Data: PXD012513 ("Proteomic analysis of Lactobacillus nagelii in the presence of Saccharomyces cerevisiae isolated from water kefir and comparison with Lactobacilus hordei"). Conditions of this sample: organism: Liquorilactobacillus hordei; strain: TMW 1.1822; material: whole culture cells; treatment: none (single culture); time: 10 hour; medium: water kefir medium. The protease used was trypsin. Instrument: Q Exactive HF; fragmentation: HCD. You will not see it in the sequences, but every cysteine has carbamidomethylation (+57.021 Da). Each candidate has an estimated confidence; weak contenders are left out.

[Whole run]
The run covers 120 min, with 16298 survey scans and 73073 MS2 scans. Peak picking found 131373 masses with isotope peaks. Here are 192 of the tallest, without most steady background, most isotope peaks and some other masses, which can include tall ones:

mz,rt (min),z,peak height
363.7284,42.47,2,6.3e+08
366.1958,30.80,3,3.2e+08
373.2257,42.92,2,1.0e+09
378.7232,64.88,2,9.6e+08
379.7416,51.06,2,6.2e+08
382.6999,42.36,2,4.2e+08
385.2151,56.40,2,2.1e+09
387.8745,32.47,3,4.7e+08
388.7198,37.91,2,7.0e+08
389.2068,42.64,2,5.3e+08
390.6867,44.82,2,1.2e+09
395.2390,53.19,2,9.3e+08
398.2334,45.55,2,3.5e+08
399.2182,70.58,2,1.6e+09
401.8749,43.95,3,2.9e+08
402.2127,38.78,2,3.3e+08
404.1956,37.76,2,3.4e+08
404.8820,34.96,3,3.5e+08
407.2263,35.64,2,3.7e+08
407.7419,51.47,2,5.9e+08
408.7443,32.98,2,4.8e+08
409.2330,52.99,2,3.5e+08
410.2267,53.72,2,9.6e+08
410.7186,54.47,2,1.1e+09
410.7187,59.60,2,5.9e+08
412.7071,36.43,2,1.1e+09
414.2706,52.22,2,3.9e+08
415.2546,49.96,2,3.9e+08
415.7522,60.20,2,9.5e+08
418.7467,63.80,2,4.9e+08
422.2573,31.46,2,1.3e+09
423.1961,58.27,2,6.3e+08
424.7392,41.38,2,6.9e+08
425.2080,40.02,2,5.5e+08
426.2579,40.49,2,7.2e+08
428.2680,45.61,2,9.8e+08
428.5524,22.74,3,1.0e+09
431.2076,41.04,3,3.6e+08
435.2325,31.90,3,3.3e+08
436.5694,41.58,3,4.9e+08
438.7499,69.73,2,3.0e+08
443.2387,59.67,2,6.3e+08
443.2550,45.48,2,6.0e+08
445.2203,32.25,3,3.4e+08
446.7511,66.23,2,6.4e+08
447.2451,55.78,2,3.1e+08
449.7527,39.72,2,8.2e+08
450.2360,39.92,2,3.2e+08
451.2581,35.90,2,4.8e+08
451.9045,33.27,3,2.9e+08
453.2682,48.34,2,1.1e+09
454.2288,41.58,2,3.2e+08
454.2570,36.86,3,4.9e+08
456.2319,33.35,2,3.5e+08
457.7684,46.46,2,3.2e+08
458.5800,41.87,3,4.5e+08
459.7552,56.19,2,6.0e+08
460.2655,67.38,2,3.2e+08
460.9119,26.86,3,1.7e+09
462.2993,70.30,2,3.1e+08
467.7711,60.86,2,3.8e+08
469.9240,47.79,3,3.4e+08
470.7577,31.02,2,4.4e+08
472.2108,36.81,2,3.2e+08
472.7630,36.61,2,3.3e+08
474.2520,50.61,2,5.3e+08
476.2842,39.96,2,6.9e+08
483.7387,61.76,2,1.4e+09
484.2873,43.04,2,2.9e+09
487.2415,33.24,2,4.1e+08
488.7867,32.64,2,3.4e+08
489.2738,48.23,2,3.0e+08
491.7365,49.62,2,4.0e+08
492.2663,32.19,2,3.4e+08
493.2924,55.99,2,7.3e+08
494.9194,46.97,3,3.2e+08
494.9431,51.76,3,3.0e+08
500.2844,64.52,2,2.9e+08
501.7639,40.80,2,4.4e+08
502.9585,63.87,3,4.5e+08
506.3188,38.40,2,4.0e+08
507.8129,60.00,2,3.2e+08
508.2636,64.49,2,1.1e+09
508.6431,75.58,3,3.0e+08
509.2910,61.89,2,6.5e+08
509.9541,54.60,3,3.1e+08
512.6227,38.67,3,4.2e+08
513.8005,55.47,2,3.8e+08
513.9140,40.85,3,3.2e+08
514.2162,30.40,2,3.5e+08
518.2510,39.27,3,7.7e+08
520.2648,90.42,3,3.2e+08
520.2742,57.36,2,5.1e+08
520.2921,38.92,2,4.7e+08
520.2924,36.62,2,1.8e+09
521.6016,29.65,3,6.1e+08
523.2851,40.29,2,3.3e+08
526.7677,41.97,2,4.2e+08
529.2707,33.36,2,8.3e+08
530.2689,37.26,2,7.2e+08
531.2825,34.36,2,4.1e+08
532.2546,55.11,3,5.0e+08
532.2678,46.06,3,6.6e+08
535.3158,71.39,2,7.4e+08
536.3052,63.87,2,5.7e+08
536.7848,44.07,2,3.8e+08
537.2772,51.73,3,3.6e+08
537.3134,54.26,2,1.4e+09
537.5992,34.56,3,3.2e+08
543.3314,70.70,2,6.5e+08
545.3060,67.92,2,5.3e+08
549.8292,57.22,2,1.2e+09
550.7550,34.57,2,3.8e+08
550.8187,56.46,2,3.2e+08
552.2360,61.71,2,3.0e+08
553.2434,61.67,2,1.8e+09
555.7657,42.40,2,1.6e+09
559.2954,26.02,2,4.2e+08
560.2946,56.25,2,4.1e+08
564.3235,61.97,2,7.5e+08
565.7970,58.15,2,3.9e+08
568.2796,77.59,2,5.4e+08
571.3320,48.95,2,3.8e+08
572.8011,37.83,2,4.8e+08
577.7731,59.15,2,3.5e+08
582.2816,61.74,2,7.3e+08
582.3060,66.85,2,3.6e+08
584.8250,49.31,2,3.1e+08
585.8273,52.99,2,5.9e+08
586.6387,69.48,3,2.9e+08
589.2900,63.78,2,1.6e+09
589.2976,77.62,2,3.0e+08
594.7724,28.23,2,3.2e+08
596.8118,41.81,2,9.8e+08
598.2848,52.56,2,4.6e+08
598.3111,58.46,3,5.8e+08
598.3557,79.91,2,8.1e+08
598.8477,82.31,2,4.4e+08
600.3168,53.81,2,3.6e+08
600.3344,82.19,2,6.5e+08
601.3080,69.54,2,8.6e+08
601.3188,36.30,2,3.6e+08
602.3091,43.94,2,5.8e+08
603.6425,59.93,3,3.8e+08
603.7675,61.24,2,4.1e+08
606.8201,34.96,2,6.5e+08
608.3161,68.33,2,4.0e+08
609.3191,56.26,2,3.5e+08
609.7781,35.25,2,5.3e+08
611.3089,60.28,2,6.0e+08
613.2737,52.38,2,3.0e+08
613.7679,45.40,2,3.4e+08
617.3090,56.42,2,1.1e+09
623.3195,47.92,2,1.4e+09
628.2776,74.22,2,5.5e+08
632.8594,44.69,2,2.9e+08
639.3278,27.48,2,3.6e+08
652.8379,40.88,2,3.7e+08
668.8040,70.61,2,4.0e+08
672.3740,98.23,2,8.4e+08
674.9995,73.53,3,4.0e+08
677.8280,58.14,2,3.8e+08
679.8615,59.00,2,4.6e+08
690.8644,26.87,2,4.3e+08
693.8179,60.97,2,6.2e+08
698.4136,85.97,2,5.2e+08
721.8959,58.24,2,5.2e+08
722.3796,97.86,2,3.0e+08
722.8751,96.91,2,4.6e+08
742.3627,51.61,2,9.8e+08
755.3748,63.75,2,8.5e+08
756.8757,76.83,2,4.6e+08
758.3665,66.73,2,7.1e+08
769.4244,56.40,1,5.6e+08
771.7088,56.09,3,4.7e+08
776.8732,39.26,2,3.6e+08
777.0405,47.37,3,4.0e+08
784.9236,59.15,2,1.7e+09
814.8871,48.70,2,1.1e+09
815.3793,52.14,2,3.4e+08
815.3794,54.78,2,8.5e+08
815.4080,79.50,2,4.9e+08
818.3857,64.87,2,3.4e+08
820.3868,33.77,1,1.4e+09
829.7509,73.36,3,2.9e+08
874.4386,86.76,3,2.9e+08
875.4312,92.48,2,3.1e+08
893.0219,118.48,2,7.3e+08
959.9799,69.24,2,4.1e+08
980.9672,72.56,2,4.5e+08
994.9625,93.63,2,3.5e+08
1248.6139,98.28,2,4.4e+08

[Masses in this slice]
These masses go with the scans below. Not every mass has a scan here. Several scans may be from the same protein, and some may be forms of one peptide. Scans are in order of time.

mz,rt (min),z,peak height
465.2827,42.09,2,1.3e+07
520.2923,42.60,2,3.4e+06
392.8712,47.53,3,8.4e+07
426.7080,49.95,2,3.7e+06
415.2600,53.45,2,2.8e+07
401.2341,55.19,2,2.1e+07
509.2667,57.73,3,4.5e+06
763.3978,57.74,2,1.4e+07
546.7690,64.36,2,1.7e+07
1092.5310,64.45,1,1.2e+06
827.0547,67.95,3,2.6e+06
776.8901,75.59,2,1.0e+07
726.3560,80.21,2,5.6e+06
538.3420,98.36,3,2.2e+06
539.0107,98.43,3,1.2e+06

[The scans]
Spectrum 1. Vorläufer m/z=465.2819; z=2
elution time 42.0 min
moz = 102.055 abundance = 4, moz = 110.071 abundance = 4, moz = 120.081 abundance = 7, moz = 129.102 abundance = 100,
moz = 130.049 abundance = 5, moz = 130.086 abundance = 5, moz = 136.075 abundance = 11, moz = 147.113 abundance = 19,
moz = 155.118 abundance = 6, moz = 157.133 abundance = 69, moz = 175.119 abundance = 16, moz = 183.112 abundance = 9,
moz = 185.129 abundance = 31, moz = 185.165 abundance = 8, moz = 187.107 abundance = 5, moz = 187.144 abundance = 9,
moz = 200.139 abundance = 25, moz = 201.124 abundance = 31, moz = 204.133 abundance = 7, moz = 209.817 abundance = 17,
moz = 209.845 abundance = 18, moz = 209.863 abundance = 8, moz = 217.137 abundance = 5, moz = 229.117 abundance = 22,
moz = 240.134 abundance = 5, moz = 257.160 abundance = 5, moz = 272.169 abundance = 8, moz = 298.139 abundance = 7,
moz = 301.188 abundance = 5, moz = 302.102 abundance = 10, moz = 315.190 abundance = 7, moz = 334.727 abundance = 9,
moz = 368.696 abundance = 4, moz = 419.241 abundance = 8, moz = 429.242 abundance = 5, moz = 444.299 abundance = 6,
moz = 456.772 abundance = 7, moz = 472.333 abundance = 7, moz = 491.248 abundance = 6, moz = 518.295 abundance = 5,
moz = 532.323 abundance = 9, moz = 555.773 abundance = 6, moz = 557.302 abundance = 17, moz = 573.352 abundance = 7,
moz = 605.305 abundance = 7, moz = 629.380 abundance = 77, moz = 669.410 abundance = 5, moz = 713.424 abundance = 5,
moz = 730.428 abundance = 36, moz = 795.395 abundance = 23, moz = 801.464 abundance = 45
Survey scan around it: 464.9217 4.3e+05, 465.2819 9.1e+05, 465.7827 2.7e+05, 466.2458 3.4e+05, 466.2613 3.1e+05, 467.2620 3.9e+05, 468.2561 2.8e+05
Annotation: 175.119 -> y1 +R | 272.169 -> y2 +P | 419.241 -> y3 +F | 532.323 -> y4 +I | 629.380 -> y5 +P | 315.190 -> y5²⁺ | 730.428 -> y6 +T | 801.464 -> y7 +A | 200.139 -> b2 +KA | 301.188 -> b3 +T | 183.112 -> b2-NH3 | 456.772 -> prec-NH3²⁺ | 120.081 -> immonium F
Best candidate: KATPIFPR
Chance of being right: 0.99

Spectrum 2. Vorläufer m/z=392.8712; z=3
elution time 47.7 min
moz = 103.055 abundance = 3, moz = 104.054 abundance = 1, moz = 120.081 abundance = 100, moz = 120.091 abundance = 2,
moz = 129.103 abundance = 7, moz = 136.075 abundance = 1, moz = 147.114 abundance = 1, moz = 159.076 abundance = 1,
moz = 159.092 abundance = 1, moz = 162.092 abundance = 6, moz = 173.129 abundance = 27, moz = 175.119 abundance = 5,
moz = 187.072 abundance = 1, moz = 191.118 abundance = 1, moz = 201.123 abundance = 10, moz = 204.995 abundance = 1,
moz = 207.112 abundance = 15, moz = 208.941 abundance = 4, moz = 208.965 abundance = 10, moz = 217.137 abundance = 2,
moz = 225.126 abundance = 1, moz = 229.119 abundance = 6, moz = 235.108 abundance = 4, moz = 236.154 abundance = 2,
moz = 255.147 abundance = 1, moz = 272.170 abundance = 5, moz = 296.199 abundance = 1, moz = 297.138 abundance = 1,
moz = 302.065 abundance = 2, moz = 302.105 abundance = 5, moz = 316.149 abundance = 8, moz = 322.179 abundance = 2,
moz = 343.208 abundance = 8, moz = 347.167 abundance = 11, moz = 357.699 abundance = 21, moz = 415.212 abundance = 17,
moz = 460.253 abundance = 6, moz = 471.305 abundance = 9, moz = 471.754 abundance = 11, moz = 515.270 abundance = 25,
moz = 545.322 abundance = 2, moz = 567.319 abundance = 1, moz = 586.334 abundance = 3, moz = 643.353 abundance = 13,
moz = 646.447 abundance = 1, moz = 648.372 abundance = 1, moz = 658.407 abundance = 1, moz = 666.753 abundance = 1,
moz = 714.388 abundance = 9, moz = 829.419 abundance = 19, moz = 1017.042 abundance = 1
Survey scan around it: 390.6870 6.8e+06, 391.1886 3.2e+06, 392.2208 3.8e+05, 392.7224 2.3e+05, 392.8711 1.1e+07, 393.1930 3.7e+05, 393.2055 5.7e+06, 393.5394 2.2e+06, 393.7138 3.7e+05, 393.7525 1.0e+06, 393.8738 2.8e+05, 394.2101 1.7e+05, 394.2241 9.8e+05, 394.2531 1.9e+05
Annotation: 175.119 -> y1 +R | 272.170 -> y2 +P | 343.208 -> y3 +A | 471.305 -> y4 +K | 236.154 -> y4²⁺ | 586.334 -> y5 +D | 643.353 -> y6 +G | 322.179 -> y6²⁺ | 714.388 -> y7 +A | 357.699 -> y7²⁺ | 829.419 -> y8 +D | 415.212 -> y8²⁺ | 471.754 -> y9²⁺ +L | 515.270 -> y10²⁺ +S | 235.108 -> b2 +FS | 255.147 -> y2-NH3 | 207.112 -> a2 | 159.076 -> int(DA-CO) | 173.129 -> int(SL-CO) | 187.072 -> int(DA) | 201.123 -> int(SL) | 229.119 -> int(LD) | 316.149 -> int(SLD) | 120.081 -> immonium F
Best candidate: FSLDAGDKAPR
Chance of being right: 0.99

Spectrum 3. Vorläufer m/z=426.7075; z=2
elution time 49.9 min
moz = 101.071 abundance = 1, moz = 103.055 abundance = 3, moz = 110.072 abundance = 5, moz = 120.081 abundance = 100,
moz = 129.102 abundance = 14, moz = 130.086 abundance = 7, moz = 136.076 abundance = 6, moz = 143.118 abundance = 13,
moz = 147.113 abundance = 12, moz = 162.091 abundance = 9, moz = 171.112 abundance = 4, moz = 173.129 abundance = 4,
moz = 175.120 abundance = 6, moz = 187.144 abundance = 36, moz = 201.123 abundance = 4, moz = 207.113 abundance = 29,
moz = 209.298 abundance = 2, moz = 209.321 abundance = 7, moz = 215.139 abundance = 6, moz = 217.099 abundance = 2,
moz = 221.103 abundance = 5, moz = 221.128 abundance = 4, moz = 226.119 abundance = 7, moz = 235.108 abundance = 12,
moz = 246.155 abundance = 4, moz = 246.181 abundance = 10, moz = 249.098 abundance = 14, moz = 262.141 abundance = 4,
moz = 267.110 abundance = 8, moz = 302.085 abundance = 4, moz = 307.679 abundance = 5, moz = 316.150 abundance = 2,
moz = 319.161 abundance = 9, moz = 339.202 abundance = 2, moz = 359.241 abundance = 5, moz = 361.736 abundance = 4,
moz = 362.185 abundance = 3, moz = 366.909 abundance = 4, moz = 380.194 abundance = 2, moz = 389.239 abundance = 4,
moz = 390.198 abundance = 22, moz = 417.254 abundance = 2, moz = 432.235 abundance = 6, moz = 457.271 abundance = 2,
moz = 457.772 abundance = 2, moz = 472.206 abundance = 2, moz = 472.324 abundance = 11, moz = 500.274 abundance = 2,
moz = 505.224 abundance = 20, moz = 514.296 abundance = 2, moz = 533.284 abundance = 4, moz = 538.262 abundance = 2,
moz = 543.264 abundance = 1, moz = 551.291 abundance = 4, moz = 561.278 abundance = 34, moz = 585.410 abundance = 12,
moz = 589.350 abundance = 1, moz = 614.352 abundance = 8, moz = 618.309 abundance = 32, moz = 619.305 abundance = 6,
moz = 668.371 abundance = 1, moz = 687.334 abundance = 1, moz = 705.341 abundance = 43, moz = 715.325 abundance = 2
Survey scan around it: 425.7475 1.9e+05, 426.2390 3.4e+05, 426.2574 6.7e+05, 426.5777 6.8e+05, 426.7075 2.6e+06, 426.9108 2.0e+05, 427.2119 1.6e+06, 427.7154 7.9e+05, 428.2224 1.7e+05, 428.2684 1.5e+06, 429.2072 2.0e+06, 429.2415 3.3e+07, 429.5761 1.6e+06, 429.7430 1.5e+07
Compared with scan 2, the neutral mass is about 324.19 Da lighter. Recurring here: scan 2's b2. Shifted by that mass: scan 2's y4 to 147.113 (y1 here), y5 to 262.141 (y2 here), y6 to 319.161 (y3 here), y7 to 390.198 (y4 here), y8 to 505.224 (y5 here).
Annotation: 147.113 -> y1 +K | 262.141 -> y2 +D | 319.161 -> y3 +G | 390.198 -> y4 +A | 505.224 -> y5 +D | 618.309 -> y6 +L | 705.341 -> y7 +S | 235.108 -> b2 +FS | 129.102 -> y1-H2O | 130.086 -> y1-NH3 | 687.334 -> y7-H2O | 217.099 -> b2-H2O | 207.113 -> a2 | 173.129 -> int(SL-CO) | 201.123 -> int(SL) | 316.150 -> int(SLD) | 120.081 -> immonium F
Best candidate: FSLDAGDK
Chance of being right: 0.99

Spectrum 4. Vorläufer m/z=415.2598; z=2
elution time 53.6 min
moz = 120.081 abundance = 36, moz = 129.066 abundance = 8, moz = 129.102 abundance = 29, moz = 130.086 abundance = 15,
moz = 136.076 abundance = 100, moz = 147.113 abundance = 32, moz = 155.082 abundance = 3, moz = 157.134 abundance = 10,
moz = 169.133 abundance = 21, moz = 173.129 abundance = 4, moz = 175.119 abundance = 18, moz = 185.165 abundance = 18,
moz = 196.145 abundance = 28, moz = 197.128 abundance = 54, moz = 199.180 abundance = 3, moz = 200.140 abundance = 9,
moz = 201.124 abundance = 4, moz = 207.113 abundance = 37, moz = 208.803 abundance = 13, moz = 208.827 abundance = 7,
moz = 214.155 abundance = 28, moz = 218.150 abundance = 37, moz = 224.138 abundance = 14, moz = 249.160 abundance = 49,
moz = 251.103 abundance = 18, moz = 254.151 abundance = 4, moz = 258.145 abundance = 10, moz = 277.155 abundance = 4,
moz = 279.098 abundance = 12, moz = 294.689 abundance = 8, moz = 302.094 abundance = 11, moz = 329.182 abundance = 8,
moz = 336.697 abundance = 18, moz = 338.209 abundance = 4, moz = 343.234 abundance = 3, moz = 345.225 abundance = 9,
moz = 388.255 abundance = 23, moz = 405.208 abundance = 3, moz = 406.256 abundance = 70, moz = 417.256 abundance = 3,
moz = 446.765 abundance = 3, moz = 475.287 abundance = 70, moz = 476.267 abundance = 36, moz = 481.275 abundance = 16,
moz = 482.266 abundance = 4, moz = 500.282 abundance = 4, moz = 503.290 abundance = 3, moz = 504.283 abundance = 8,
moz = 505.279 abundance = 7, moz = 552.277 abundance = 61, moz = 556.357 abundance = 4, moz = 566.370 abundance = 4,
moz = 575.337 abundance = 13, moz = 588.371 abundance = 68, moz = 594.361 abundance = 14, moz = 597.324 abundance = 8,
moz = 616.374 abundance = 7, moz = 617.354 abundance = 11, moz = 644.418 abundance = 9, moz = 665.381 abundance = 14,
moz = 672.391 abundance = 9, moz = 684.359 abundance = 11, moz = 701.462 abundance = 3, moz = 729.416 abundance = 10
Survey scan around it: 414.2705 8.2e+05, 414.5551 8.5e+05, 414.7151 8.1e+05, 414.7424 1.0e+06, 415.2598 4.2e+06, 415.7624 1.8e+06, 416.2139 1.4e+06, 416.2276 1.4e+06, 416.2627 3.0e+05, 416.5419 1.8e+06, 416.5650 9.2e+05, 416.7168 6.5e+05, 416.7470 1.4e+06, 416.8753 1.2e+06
Annotation: 147.113 -> y1 +K | 218.150 -> y2 +A | 388.255 -> y4 +GI | 475.287 -> y5 +S | 588.371 -> y6 +L | 294.689 -> y6²⁺ | 701.462 -> y7 +I | 129.102 -> y1-H2O | 130.086 -> y1-NH3 | 200.140 -> y2-H2O | 201.124 -> y2-NH3 | 224.138 -> b2-H2O | 338.209 -> b3-NH3 | 481.275 -> b5-H2O | 594.361 -> b6-H2O | 214.155 -> a2 | 406.256 -> prec-H2O²⁺ | 258.145 -> int(LSG) | 329.182 -> int(SGIA)
Best candidate: QILSGIAK
Chance of being right: 0.99

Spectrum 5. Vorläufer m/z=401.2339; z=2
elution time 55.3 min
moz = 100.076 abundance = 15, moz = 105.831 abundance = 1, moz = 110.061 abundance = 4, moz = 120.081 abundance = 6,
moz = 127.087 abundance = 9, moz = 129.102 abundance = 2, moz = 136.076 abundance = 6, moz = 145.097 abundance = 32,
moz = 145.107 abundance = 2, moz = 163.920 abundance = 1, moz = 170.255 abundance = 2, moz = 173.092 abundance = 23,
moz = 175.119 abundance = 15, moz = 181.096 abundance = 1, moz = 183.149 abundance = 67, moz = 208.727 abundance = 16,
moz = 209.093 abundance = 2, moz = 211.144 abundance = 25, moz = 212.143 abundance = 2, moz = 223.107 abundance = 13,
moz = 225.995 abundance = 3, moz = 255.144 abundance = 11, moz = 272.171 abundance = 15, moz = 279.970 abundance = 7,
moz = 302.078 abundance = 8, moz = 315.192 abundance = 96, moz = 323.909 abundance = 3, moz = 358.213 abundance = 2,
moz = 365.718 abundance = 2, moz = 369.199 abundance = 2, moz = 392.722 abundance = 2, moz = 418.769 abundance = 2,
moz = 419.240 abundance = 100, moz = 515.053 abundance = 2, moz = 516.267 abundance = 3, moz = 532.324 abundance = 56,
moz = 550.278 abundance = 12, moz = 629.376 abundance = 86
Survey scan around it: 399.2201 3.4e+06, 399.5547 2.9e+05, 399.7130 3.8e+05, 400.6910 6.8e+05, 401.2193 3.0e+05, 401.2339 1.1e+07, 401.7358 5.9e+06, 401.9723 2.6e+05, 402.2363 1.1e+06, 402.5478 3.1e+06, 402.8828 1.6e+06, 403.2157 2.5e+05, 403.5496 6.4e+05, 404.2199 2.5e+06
Compared with scan 1, this peptide measures about 128.10 Da lighter. Recurring here: scan 1's y1, y2, y3, y4, y5 and y5²⁺. Shifted by that mass: that scan's b3 to 173.092 (b2 here).
Annotation: 175.119 -> y1 +R | 272.171 -> y2 +P | 419.240 -> y3 +F | 532.324 -> y4 +I | 629.376 -> y5 +P | 315.192 -> y5²⁺ | 365.718 -> y6²⁺ +T | 173.092 -> b2 +AT | 255.144 -> y2-NH3 | 145.097 -> a2 | 392.722 -> prec-NH3²⁺ | 183.149 -> int(PI-CO) | 211.144 -> int(PI) | 358.213 -> int(PIF) | 120.081 -> immonium F
Best candidate: ATPIFPR
Chance of being right: 0.99

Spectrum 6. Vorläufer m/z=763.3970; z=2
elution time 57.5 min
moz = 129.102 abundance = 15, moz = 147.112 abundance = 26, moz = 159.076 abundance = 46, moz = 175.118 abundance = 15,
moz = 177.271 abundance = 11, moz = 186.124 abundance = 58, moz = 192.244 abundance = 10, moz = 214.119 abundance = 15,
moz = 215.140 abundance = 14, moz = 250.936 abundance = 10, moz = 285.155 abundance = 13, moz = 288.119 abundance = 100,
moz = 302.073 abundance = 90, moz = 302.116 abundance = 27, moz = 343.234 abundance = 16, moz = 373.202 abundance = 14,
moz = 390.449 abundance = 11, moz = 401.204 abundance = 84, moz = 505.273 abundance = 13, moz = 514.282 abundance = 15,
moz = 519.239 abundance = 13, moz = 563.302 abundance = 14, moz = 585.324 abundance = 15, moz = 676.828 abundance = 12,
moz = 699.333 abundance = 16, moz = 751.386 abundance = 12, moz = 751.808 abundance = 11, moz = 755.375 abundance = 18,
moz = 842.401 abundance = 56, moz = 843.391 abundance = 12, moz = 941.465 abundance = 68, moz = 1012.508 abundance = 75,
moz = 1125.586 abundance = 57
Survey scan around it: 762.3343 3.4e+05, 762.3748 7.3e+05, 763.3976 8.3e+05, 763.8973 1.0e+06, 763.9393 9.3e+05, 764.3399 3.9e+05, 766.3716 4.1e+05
Annotation: 147.112 -> y1 +K | 519.239 -> y5 | 755.375 -> y7 +HV | 842.401 -> y8 +S | 941.465 -> y9 +V | 1012.508 -> y10 +A | 1125.586 -> y11 +L | 563.302 -> y11²⁺ | 159.076 -> b2 +SA | 288.119 -> b3 +E | 401.204 -> b4 +I | 514.282 -> b5 +L | 585.324 -> b6 +A | 129.102 -> y1-H2O
Best candidate: SAEILAVSHVEGADK
Chance of being right: 0.99

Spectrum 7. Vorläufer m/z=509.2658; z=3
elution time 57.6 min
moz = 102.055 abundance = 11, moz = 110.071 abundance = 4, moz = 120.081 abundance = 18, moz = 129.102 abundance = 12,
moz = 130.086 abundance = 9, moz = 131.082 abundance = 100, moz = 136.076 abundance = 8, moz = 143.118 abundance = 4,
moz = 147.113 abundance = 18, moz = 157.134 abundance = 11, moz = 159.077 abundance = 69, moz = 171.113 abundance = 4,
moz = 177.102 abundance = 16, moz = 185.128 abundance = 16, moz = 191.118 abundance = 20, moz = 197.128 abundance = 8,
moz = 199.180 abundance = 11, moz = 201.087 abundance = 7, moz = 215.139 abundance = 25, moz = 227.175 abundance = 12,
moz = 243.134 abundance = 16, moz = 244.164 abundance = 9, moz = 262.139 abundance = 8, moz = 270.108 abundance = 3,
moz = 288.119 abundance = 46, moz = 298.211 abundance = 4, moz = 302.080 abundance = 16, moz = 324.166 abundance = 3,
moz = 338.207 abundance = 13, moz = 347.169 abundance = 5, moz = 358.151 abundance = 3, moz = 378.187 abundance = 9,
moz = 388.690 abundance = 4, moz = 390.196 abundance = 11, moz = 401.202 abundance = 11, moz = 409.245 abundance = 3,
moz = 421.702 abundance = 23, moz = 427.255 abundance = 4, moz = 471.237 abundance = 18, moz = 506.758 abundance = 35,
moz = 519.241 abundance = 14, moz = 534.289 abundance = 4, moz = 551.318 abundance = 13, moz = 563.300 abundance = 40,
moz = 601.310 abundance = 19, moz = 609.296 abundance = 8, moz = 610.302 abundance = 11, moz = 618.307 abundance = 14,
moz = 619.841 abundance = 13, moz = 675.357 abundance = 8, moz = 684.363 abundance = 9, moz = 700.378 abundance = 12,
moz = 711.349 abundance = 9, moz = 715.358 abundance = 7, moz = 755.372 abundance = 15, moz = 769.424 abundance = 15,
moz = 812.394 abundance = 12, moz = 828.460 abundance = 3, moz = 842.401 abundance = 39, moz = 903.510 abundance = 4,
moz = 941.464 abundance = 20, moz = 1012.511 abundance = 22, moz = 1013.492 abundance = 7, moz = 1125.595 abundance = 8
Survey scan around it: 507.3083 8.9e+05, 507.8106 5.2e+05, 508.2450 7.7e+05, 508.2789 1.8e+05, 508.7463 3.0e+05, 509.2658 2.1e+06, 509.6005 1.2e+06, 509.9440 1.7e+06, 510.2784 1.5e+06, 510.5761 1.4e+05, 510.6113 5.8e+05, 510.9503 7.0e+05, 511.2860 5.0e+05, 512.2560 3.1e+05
The same neutral mass as scan 6, in a different charge state and at about the same time. The peaks in common include scan 6's y1, y5, y7, y8, y9, y10, y11 and y11²⁺.
Annotation: 147.113 -> y1 +K | 262.139 -> y2 +D | 390.196 -> y4 +GA | 519.241 -> y5 +E | 618.307 -> y6 +V | 755.372 -> y7 +H | 378.187 -> y7²⁺ | 842.401 -> y8 +S | 421.702 -> y8²⁺ | 941.464 -> y9 +V | 471.237 -> y9²⁺ | 1012.511 -> y10 +A | 506.758 -> y10²⁺ | 1125.595 -> y11 +L | 563.300 -> y11²⁺ | 619.841 -> y12²⁺ +I | 684.363 -> y13²⁺ +E | 159.077 -> b2 +SA | 288.119 -> b3 +E | 401.202 -> b4 +I | 129.102 -> y1-H2O | 130.086 -> y1-NH3 | 675.357 -> y13-H2O²⁺ | 270.108 -> b3-H2O | 131.082 -> a2 | 143.118 -> int(AV-CO) | 157.134 -> int(LA-CO) | 171.113 -> int(AV) | 185.128 -> int(LA) | 199.180 -> int(IL-CO) | 201.087 -> int(AE) | 215.139 -> int(EI-CO) | 227.175 -> int(IL) | 243.134 -> int(EI) | 298.211 -> int(ILA) | 324.166 -> int(VSH) | 427.255 -> int(AEIL) | 102.055 -> immonium E | 110.071 -> immonium H
Best candidate: SAEILAVSHVEGADK
Chance of being right: 0.99

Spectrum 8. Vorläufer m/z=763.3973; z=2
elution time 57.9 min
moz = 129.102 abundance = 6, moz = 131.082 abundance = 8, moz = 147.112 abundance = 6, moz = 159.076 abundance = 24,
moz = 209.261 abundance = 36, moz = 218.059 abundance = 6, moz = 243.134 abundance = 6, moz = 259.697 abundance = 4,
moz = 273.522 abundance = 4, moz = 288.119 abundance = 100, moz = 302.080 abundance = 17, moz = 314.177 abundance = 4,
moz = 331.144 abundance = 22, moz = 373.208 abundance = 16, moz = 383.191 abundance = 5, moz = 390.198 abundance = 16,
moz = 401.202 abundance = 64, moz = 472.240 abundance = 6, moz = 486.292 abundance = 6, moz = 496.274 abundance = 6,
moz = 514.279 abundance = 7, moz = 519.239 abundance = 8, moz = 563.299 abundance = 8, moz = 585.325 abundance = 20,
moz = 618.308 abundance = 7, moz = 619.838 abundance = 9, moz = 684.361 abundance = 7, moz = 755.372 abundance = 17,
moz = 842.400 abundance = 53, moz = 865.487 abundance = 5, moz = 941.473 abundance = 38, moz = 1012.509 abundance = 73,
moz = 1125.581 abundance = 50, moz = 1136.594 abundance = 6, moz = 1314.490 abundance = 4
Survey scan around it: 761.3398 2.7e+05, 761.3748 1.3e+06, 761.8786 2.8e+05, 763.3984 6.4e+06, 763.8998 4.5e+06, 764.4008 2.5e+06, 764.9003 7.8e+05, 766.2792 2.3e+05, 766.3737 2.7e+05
The same precursor as scan 6 and at about the same time. Recurring here: scan 6's y1, y5, y7, y8, y9, y10, y11 and y11²⁺.
Annotation: 147.112 -> y1 +K | 390.198 -> y4 +GAD | 519.239 -> y5 +E | 618.308 -> y6 +V | 755.372 -> y7 +H | 842.400 -> y8 +S | 941.473 -> y9 +V | 1012.509 -> y10 +A | 1125.581 -> y11 +L | 563.299 -> y11²⁺ | 619.838 -> y12²⁺ +I | 684.361 -> y13²⁺ +E | 159.076 -> b2 +SA | 288.119 -> b3 +E | 401.202 -> b4 +I | 514.279 -> b5 +L | 585.325 -> b6 +A | 1136.594 -> b11 | 129.102 -> y1-H2O | 383.191 -> b4-H2O | 496.274 -> b5-H2O | 131.082 -> a2 | 373.208 -> a4 | 486.292 -> a5 | 243.134 -> int(EI)
Best candidate: SAEILAVSHVEGADK
Chance of being right: 0.99

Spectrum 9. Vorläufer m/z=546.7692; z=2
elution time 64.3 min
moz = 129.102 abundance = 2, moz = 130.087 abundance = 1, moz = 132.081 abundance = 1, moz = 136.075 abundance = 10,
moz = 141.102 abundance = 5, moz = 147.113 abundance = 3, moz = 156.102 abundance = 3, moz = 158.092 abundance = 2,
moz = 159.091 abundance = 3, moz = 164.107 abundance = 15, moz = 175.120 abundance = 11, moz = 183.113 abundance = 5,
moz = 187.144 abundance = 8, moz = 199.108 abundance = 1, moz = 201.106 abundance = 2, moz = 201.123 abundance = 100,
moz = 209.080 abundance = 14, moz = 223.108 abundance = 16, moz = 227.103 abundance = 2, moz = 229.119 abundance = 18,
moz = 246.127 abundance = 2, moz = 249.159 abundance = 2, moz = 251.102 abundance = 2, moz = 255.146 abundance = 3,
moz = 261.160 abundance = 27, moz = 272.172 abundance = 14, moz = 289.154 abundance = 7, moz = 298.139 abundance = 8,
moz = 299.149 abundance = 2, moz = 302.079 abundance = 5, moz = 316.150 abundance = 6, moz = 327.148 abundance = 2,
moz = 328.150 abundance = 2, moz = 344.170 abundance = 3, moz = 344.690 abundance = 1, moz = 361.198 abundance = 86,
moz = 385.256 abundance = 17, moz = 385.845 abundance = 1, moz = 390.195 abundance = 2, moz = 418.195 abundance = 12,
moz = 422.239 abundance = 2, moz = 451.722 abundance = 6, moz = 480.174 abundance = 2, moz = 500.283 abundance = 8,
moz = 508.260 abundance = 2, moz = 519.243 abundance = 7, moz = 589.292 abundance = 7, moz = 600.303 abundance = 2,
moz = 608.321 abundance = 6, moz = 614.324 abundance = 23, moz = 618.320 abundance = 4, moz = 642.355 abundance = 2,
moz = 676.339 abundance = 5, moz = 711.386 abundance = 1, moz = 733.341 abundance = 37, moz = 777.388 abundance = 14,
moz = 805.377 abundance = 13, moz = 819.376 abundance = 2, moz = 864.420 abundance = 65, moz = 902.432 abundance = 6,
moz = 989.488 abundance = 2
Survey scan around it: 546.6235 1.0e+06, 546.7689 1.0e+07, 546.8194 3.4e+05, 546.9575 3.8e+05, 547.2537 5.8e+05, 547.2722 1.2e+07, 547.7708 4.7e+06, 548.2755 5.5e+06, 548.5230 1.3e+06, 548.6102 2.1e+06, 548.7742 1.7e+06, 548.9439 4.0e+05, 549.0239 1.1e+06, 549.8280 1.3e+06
Annotation: 175.120 -> y1 +R | 272.172 -> y2 +P | 385.256 -> y3 +L | 500.283 -> y4 +D | 614.324 -> y5 +N | 777.388 -> y6 +Y | 864.420 -> y7 +S | 229.119 -> b2 +DI | 316.150 -> b3 +S | 158.092 -> y1-NH3 | 255.146 -> y2-NH3 | 298.139 -> b3-H2O | 201.123 -> a2 | 223.108 -> int(SY-CO) | 251.102 -> int(SY) | 480.174 -> int(SYND) | 136.075 -> immonium Y
Best candidate: DISYNDLPR
Chance of being right: 0.99

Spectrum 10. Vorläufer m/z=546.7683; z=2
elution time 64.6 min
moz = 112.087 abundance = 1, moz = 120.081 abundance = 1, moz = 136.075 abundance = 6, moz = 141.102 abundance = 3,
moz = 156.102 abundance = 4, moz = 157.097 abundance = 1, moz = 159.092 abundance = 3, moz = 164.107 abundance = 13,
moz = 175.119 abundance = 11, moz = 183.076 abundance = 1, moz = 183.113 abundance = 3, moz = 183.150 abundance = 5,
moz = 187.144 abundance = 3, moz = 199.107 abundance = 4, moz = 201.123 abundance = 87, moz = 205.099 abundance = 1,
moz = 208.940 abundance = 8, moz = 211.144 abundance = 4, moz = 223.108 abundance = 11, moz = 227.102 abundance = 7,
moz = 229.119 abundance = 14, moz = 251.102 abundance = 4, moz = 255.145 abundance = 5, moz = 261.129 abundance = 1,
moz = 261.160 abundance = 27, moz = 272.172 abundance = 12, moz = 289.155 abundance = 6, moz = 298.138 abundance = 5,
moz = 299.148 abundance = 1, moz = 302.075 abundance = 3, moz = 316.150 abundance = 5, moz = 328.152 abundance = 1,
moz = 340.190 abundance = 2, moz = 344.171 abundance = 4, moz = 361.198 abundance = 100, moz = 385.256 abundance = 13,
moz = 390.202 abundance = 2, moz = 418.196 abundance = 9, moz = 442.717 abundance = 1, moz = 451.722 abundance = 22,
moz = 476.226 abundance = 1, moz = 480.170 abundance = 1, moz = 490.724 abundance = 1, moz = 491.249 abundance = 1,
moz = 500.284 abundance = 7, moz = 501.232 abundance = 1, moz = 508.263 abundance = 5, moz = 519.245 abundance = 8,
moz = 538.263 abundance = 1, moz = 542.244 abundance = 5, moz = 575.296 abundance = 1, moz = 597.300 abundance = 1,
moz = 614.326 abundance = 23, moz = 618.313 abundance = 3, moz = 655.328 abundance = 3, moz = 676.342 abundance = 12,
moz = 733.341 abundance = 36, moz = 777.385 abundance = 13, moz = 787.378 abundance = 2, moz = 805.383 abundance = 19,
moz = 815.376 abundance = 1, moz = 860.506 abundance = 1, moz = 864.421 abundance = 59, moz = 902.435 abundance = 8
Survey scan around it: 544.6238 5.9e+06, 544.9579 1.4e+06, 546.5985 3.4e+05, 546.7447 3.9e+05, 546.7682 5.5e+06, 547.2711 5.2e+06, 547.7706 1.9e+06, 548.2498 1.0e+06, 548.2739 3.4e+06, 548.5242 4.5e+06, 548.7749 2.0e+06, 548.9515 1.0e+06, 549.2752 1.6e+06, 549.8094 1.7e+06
Same precursor as scan 9 and at about the same time. The peaks in common include that scan's b3, y1, y2, y3, y4, y5, y6 and y7.
Annotation: 175.119 -> y1 +R | 272.172 -> y2 +P | 385.256 -> y3 +L | 500.284 -> y4 +D | 614.326 -> y5 +N | 777.385 -> y6 +Y | 864.421 -> y7 +S | 229.119 -> b2 +DI | 316.150 -> b3 +S | 255.145 -> y2-NH3 | 597.300 -> y5-NH3 | 298.138 -> b3-H2O | 201.123 -> a2 | 183.150 -> int(LP-CO) | 211.144 -> int(LP) | 223.108 -> int(SY-CO) | 251.102 -> int(SY) | 480.170 -> int(SYND) | 112.087 -> immonium R-NH3 | 136.075 -> immonium Y
Best candidate: DISYNDLPR
Chance of being right: 0.99

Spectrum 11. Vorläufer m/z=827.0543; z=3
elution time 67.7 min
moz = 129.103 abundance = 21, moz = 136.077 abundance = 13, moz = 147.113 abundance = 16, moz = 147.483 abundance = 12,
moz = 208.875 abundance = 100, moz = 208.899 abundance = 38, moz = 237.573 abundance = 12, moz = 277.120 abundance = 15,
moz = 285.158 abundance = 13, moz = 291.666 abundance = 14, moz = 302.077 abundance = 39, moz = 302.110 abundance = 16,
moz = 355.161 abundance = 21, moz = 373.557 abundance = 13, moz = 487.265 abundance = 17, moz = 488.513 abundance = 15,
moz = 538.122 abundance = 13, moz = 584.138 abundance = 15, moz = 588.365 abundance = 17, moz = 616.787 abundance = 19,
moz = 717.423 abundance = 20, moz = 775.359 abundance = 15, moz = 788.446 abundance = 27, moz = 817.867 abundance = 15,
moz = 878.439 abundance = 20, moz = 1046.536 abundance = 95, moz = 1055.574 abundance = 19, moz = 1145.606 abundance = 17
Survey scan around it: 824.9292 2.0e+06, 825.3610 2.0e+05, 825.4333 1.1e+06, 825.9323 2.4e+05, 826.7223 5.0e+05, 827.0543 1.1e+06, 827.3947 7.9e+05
Annotation: 147.113 -> y1 +K | 588.365 -> y5 | 717.423 -> y6 +E | 788.446 -> y7 +A | 1046.536 -> y9 +EE | 1145.606 -> y10 +V | 129.103 -> y1-H2O
Best candidate: QKNEESEESANSVEEAELNLTK with an M+1 precursor
Chance of being right: 0.85

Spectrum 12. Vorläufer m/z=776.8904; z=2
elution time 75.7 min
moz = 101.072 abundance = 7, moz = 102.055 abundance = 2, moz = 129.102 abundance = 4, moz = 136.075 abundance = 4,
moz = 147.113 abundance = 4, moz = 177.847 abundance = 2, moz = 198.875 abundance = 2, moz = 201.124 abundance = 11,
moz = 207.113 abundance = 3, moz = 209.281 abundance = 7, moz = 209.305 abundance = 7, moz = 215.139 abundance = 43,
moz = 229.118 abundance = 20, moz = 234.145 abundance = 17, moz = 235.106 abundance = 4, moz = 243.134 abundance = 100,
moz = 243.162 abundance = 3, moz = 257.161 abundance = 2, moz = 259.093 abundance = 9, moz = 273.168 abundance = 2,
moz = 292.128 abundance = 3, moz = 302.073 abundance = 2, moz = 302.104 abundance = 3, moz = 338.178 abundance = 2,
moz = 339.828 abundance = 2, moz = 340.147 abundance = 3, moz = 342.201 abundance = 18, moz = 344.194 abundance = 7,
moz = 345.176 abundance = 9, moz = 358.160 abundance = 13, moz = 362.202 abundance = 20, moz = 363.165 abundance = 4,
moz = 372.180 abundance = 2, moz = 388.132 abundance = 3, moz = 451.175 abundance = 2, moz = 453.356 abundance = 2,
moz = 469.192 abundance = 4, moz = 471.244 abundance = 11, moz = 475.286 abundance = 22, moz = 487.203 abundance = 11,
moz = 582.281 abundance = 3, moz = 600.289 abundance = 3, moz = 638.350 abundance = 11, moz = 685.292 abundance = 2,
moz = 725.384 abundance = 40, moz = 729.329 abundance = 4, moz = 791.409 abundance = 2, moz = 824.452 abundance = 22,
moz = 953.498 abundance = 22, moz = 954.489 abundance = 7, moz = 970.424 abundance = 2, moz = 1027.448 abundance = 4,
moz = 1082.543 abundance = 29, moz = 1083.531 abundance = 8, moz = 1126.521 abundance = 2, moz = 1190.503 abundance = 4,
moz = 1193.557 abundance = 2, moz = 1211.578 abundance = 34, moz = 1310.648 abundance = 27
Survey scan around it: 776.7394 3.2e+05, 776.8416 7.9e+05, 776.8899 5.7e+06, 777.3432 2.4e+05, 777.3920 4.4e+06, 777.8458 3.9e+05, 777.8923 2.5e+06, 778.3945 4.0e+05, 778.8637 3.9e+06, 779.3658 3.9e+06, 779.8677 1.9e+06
Annotation: 147.113 -> y1 +K | 234.145 -> y2 +S | 362.202 -> y3 +Q | 475.286 -> y4 +I | 638.350 -> y5 +Y | 725.384 -> y6 +S | 824.452 -> y7 +V | 953.498 -> y8 +E | 1082.543 -> y9 +E | 1211.578 -> y10 +E | 1310.648 -> y11 +V | 243.134 -> b2 +LE | 342.201 -> b3 +V | 471.244 -> b4 +E | 600.289 -> b5 +E | 729.329 -> b6 +E | 129.102 -> y1-H2O | 344.194 -> y3-H2O | 345.176 -> y3-NH3 | 1193.557 -> y10-H2O | 582.281 -> b5-H2O | 215.139 -> a2 | 201.124 -> int(EV-CO) | 229.118 -> int(EV) | 259.093 -> int(EE) | 340.147 -> int(EVE-H2O) | 358.160 -> int(EVE) | 388.132 -> int(EEE) | 487.203 -> int(EVEE) | 101.072 -> immonium Q | 102.055 -> immonium E | 136.075 -> immonium Y
Best candidate: LEVEEEVSYIQSK
Chance of being right: 0.99

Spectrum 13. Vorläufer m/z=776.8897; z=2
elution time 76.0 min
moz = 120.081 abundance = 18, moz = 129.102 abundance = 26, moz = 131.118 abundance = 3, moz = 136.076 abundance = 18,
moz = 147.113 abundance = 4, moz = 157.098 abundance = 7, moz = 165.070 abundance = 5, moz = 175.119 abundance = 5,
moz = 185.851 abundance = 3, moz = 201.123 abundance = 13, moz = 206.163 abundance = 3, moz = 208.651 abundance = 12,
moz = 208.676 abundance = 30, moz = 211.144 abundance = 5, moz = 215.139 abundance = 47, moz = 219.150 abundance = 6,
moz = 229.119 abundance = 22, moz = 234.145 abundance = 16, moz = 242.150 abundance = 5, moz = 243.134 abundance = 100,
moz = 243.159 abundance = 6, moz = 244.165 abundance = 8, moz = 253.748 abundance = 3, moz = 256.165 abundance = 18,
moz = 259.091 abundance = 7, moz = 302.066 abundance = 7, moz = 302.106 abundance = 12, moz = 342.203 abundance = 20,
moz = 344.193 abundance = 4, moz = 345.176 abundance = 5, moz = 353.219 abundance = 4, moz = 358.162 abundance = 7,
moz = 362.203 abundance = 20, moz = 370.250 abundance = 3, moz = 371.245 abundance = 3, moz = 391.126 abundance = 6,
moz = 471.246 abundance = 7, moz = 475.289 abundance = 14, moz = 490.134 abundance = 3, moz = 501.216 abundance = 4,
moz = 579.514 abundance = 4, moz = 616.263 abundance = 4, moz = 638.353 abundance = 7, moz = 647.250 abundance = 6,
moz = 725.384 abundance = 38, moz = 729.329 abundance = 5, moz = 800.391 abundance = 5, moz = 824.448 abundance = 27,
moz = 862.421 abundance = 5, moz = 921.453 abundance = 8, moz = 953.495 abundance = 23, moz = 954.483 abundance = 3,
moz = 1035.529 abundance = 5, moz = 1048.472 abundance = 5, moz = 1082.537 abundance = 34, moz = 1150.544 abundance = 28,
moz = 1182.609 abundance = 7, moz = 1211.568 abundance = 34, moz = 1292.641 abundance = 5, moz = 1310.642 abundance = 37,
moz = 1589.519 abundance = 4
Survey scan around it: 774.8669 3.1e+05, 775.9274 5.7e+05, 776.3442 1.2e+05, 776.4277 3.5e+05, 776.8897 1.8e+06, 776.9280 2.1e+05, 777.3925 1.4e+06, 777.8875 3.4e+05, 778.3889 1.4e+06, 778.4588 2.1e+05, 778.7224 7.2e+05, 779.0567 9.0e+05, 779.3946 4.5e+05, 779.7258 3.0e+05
Same precursor as scan 12 and at about the same time. The peaks in common include that scan's y4, y5, y6, y7, y8, y9, y10 and y11.
Annotation: 147.113 -> y1 +K | 234.145 -> y2 +S | 362.203 -> y3 +Q | 475.289 -> y4 +I | 638.353 -> y5 +Y | 725.384 -> y6 +S | 824.448 -> y7 +V | 953.495 -> y8 +E | 1082.537 -> y9 +E | 1211.568 -> y10 +E | 1310.642 -> y11 +V | 243.134 -> b2 +LE | 342.203 -> b3 +V | 471.246 -> b4 +E | 729.329 -> b6 +EE | 129.102 -> y1-H2O | 344.193 -> y3-H2O | 345.176 -> y3-NH3 | 1292.641 -> y11-H2O | 215.139 -> a2 | 201.123 -> int(EV-CO) | 229.119 -> int(EV) | 242.150 -> int(IQ) | 259.091 -> int(EE) | 358.162 -> int(EVE) | 136.076 -> immonium Y
Best candidate: LEVEEEVSYIQSK
Chance of being right: 0.99

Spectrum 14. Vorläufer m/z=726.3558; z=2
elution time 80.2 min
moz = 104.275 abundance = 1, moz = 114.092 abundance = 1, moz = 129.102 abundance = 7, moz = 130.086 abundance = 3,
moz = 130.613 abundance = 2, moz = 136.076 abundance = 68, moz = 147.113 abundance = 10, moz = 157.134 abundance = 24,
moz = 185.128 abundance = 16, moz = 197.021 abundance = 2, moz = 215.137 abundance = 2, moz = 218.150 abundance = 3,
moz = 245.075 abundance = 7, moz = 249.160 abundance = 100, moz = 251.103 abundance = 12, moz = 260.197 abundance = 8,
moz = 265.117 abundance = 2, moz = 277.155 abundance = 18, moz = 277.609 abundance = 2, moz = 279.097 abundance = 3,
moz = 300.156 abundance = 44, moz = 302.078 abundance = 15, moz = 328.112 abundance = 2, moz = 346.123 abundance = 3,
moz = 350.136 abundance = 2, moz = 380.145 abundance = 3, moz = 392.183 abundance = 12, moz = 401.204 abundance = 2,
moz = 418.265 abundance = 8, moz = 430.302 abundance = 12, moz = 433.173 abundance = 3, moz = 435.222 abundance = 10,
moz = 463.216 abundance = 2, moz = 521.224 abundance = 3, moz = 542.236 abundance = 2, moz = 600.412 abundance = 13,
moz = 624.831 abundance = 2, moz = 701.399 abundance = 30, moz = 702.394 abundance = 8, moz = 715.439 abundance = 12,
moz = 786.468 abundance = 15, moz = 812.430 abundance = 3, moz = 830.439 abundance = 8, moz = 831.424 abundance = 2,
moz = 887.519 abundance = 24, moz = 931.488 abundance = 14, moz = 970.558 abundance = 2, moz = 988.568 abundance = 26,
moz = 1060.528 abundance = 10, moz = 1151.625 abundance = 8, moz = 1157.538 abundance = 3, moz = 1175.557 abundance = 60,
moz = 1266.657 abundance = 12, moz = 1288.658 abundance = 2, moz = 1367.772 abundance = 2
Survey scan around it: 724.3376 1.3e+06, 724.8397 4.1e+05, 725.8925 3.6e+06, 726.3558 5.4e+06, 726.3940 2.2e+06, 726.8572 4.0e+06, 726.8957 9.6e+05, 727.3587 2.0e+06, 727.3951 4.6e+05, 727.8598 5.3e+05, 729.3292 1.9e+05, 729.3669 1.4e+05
Annotation: 147.113 -> y1 +K | 218.150 -> y2 +A | 418.265 -> y4 +SL | 701.399 -> y6 +PW | 830.439 -> y7 +E | 931.488 -> y8 +T | 1060.528 -> y9 +E | 1175.557 -> y10 +D | 277.155 -> b2 +YI | 392.183 -> b3 +D | 521.224 -> b4 +E | 129.102 -> y1-H2O | 130.086 -> y1-NH3 | 812.430 -> y7-H2O | 1157.538 -> y10-H2O | 249.160 -> a2 | 157.134 -> int(LA-CO) | 185.128 -> int(LA) | 245.075 -> int(DE) | 328.112 -> int(DET-H2O) | 346.123 -> int(DET) | 136.076 -> immonium Y
Best candidate: YIDETEPWSLAK
Chance of being right: 0.99

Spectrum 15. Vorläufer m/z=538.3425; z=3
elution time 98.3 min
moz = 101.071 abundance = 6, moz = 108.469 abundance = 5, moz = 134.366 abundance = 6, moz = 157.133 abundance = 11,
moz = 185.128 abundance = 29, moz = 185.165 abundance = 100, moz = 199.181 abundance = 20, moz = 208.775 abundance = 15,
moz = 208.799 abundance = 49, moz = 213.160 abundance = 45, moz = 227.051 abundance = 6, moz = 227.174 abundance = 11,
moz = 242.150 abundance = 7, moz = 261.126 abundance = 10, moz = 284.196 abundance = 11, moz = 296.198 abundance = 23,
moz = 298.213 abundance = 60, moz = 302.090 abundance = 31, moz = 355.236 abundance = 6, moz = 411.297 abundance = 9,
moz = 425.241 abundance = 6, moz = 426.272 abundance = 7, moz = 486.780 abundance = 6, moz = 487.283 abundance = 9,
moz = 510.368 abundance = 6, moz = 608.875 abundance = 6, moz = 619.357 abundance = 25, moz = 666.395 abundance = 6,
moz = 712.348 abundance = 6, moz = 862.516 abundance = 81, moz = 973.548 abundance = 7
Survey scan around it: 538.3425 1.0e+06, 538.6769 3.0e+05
Annotation: 666.395 -> y6 | 862.516 -> y8 +PV | 608.875 -> y11²⁺ +LLQ | 213.160 -> b2 +VI | 284.196 -> b3 +A | 510.368 -> b5 +IL | 973.548 -> y9-NH3 | 486.780 -> y9-H2O²⁺ | 487.283 -> y9-NH3²⁺ | 185.165 -> a2 | 157.133 -> int(IA-CO) | 185.128 -> int(IA) | 199.181 -> int(IL-CO) | 227.174 -> int(IL) | 242.150 -> int(LQ) | 298.213 -> int(IAI) | 355.236 -> int(LLQ) | 411.297 -> int(IAIL) | 619.357 -> int(PVLTHA) | 101.071 -> immonium Q
Best candidate: VIAILLQPVLTHAPK
Chance of being right: 0.90

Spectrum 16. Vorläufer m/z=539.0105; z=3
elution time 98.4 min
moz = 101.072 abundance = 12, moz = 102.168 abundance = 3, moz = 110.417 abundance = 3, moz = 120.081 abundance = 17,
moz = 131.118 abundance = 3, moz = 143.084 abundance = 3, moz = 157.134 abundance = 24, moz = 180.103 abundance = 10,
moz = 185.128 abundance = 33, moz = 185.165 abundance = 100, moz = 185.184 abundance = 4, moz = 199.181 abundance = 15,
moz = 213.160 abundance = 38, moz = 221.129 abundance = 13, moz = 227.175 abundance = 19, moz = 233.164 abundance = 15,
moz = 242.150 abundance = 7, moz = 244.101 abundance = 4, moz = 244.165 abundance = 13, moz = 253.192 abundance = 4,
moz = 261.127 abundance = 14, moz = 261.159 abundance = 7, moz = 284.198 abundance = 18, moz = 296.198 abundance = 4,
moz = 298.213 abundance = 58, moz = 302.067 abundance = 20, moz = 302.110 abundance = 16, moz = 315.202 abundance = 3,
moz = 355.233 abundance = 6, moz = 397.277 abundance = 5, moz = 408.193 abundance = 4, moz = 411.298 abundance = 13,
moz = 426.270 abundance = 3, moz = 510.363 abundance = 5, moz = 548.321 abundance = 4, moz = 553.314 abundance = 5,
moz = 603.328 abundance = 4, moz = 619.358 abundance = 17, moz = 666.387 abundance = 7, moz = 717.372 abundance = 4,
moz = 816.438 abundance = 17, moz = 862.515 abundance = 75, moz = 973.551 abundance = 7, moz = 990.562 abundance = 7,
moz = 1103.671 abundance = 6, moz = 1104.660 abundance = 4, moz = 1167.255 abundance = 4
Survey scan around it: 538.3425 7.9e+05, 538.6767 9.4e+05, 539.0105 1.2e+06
Annotation: 244.165 -> y2 +PK | 315.202 -> y3 +A | 553.314 -> y5 +TH | 666.387 -> y6 +L | 862.515 -> y8 +PV | 990.562 -> y9 +Q | 1103.671 -> y10 +L | 213.160 -> b2 +VI | 284.198 -> b3 +A | 397.277 -> b4 +I | 510.363 -> b5 +L | 973.551 -> y9-NH3 | 185.165 -> a2 | 157.134 -> int(IA-CO) | 185.128 -> int(IA) | 199.181 -> int(IL-CO) | 227.175 -> int(IL) | 242.150 -> int(LQ) | 298.213 -> int(IAI) | 355.233 -> int(LLQ) | 411.298 -> int(IAIL) | 548.321 -> int(PVLTH) | 619.358 -> int(PVLTHA) | 101.072 -> immonium Q
Best candidate: VIAILLQPVLTHAPK with an M+2 precursor
Chance of being right: 0.99

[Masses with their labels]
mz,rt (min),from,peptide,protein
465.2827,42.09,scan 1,KATPIFPR,metG
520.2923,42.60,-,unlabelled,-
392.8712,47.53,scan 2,FSLDAGDKAPR,metG
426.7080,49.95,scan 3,FSLDAGDK,metG
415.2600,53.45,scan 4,QILSGIAK,metG
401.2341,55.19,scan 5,ATPIFPR,metG
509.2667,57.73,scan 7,SAEILAVSHVEGADK,metG
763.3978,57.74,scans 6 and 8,SAEILAVSHVEGADK,metG
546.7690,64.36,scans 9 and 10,DISYNDLPR,metG
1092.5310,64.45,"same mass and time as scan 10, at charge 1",DISYNDLPR,metG
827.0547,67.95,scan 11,QKNEESEESANSVEEAELNLTK with an M+1 precursor,metG
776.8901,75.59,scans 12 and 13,LEVEEEVSYIQSK,metG
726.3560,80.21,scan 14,YIDETEPWSLAK,metG
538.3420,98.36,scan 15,VIAILLQPVLTHAPK,metG
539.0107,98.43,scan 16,VIAILLQPVLTHAPK with an M+2 precursor,metG

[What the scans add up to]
- Scans 1, 2, 3, 4, 5, 6, 7, 8, 9, 10, 11, 12, 13, 14, 15 and 16: 11 peptides of Methionine--tRNA ligase (metG, A0A3Q8C8S7, Liquorilactobacillus hordei). These scans cover residues 435-446, 467-481, 498-506, 513-533, 552-573, 588-602 and 606-624 of its 682 residues.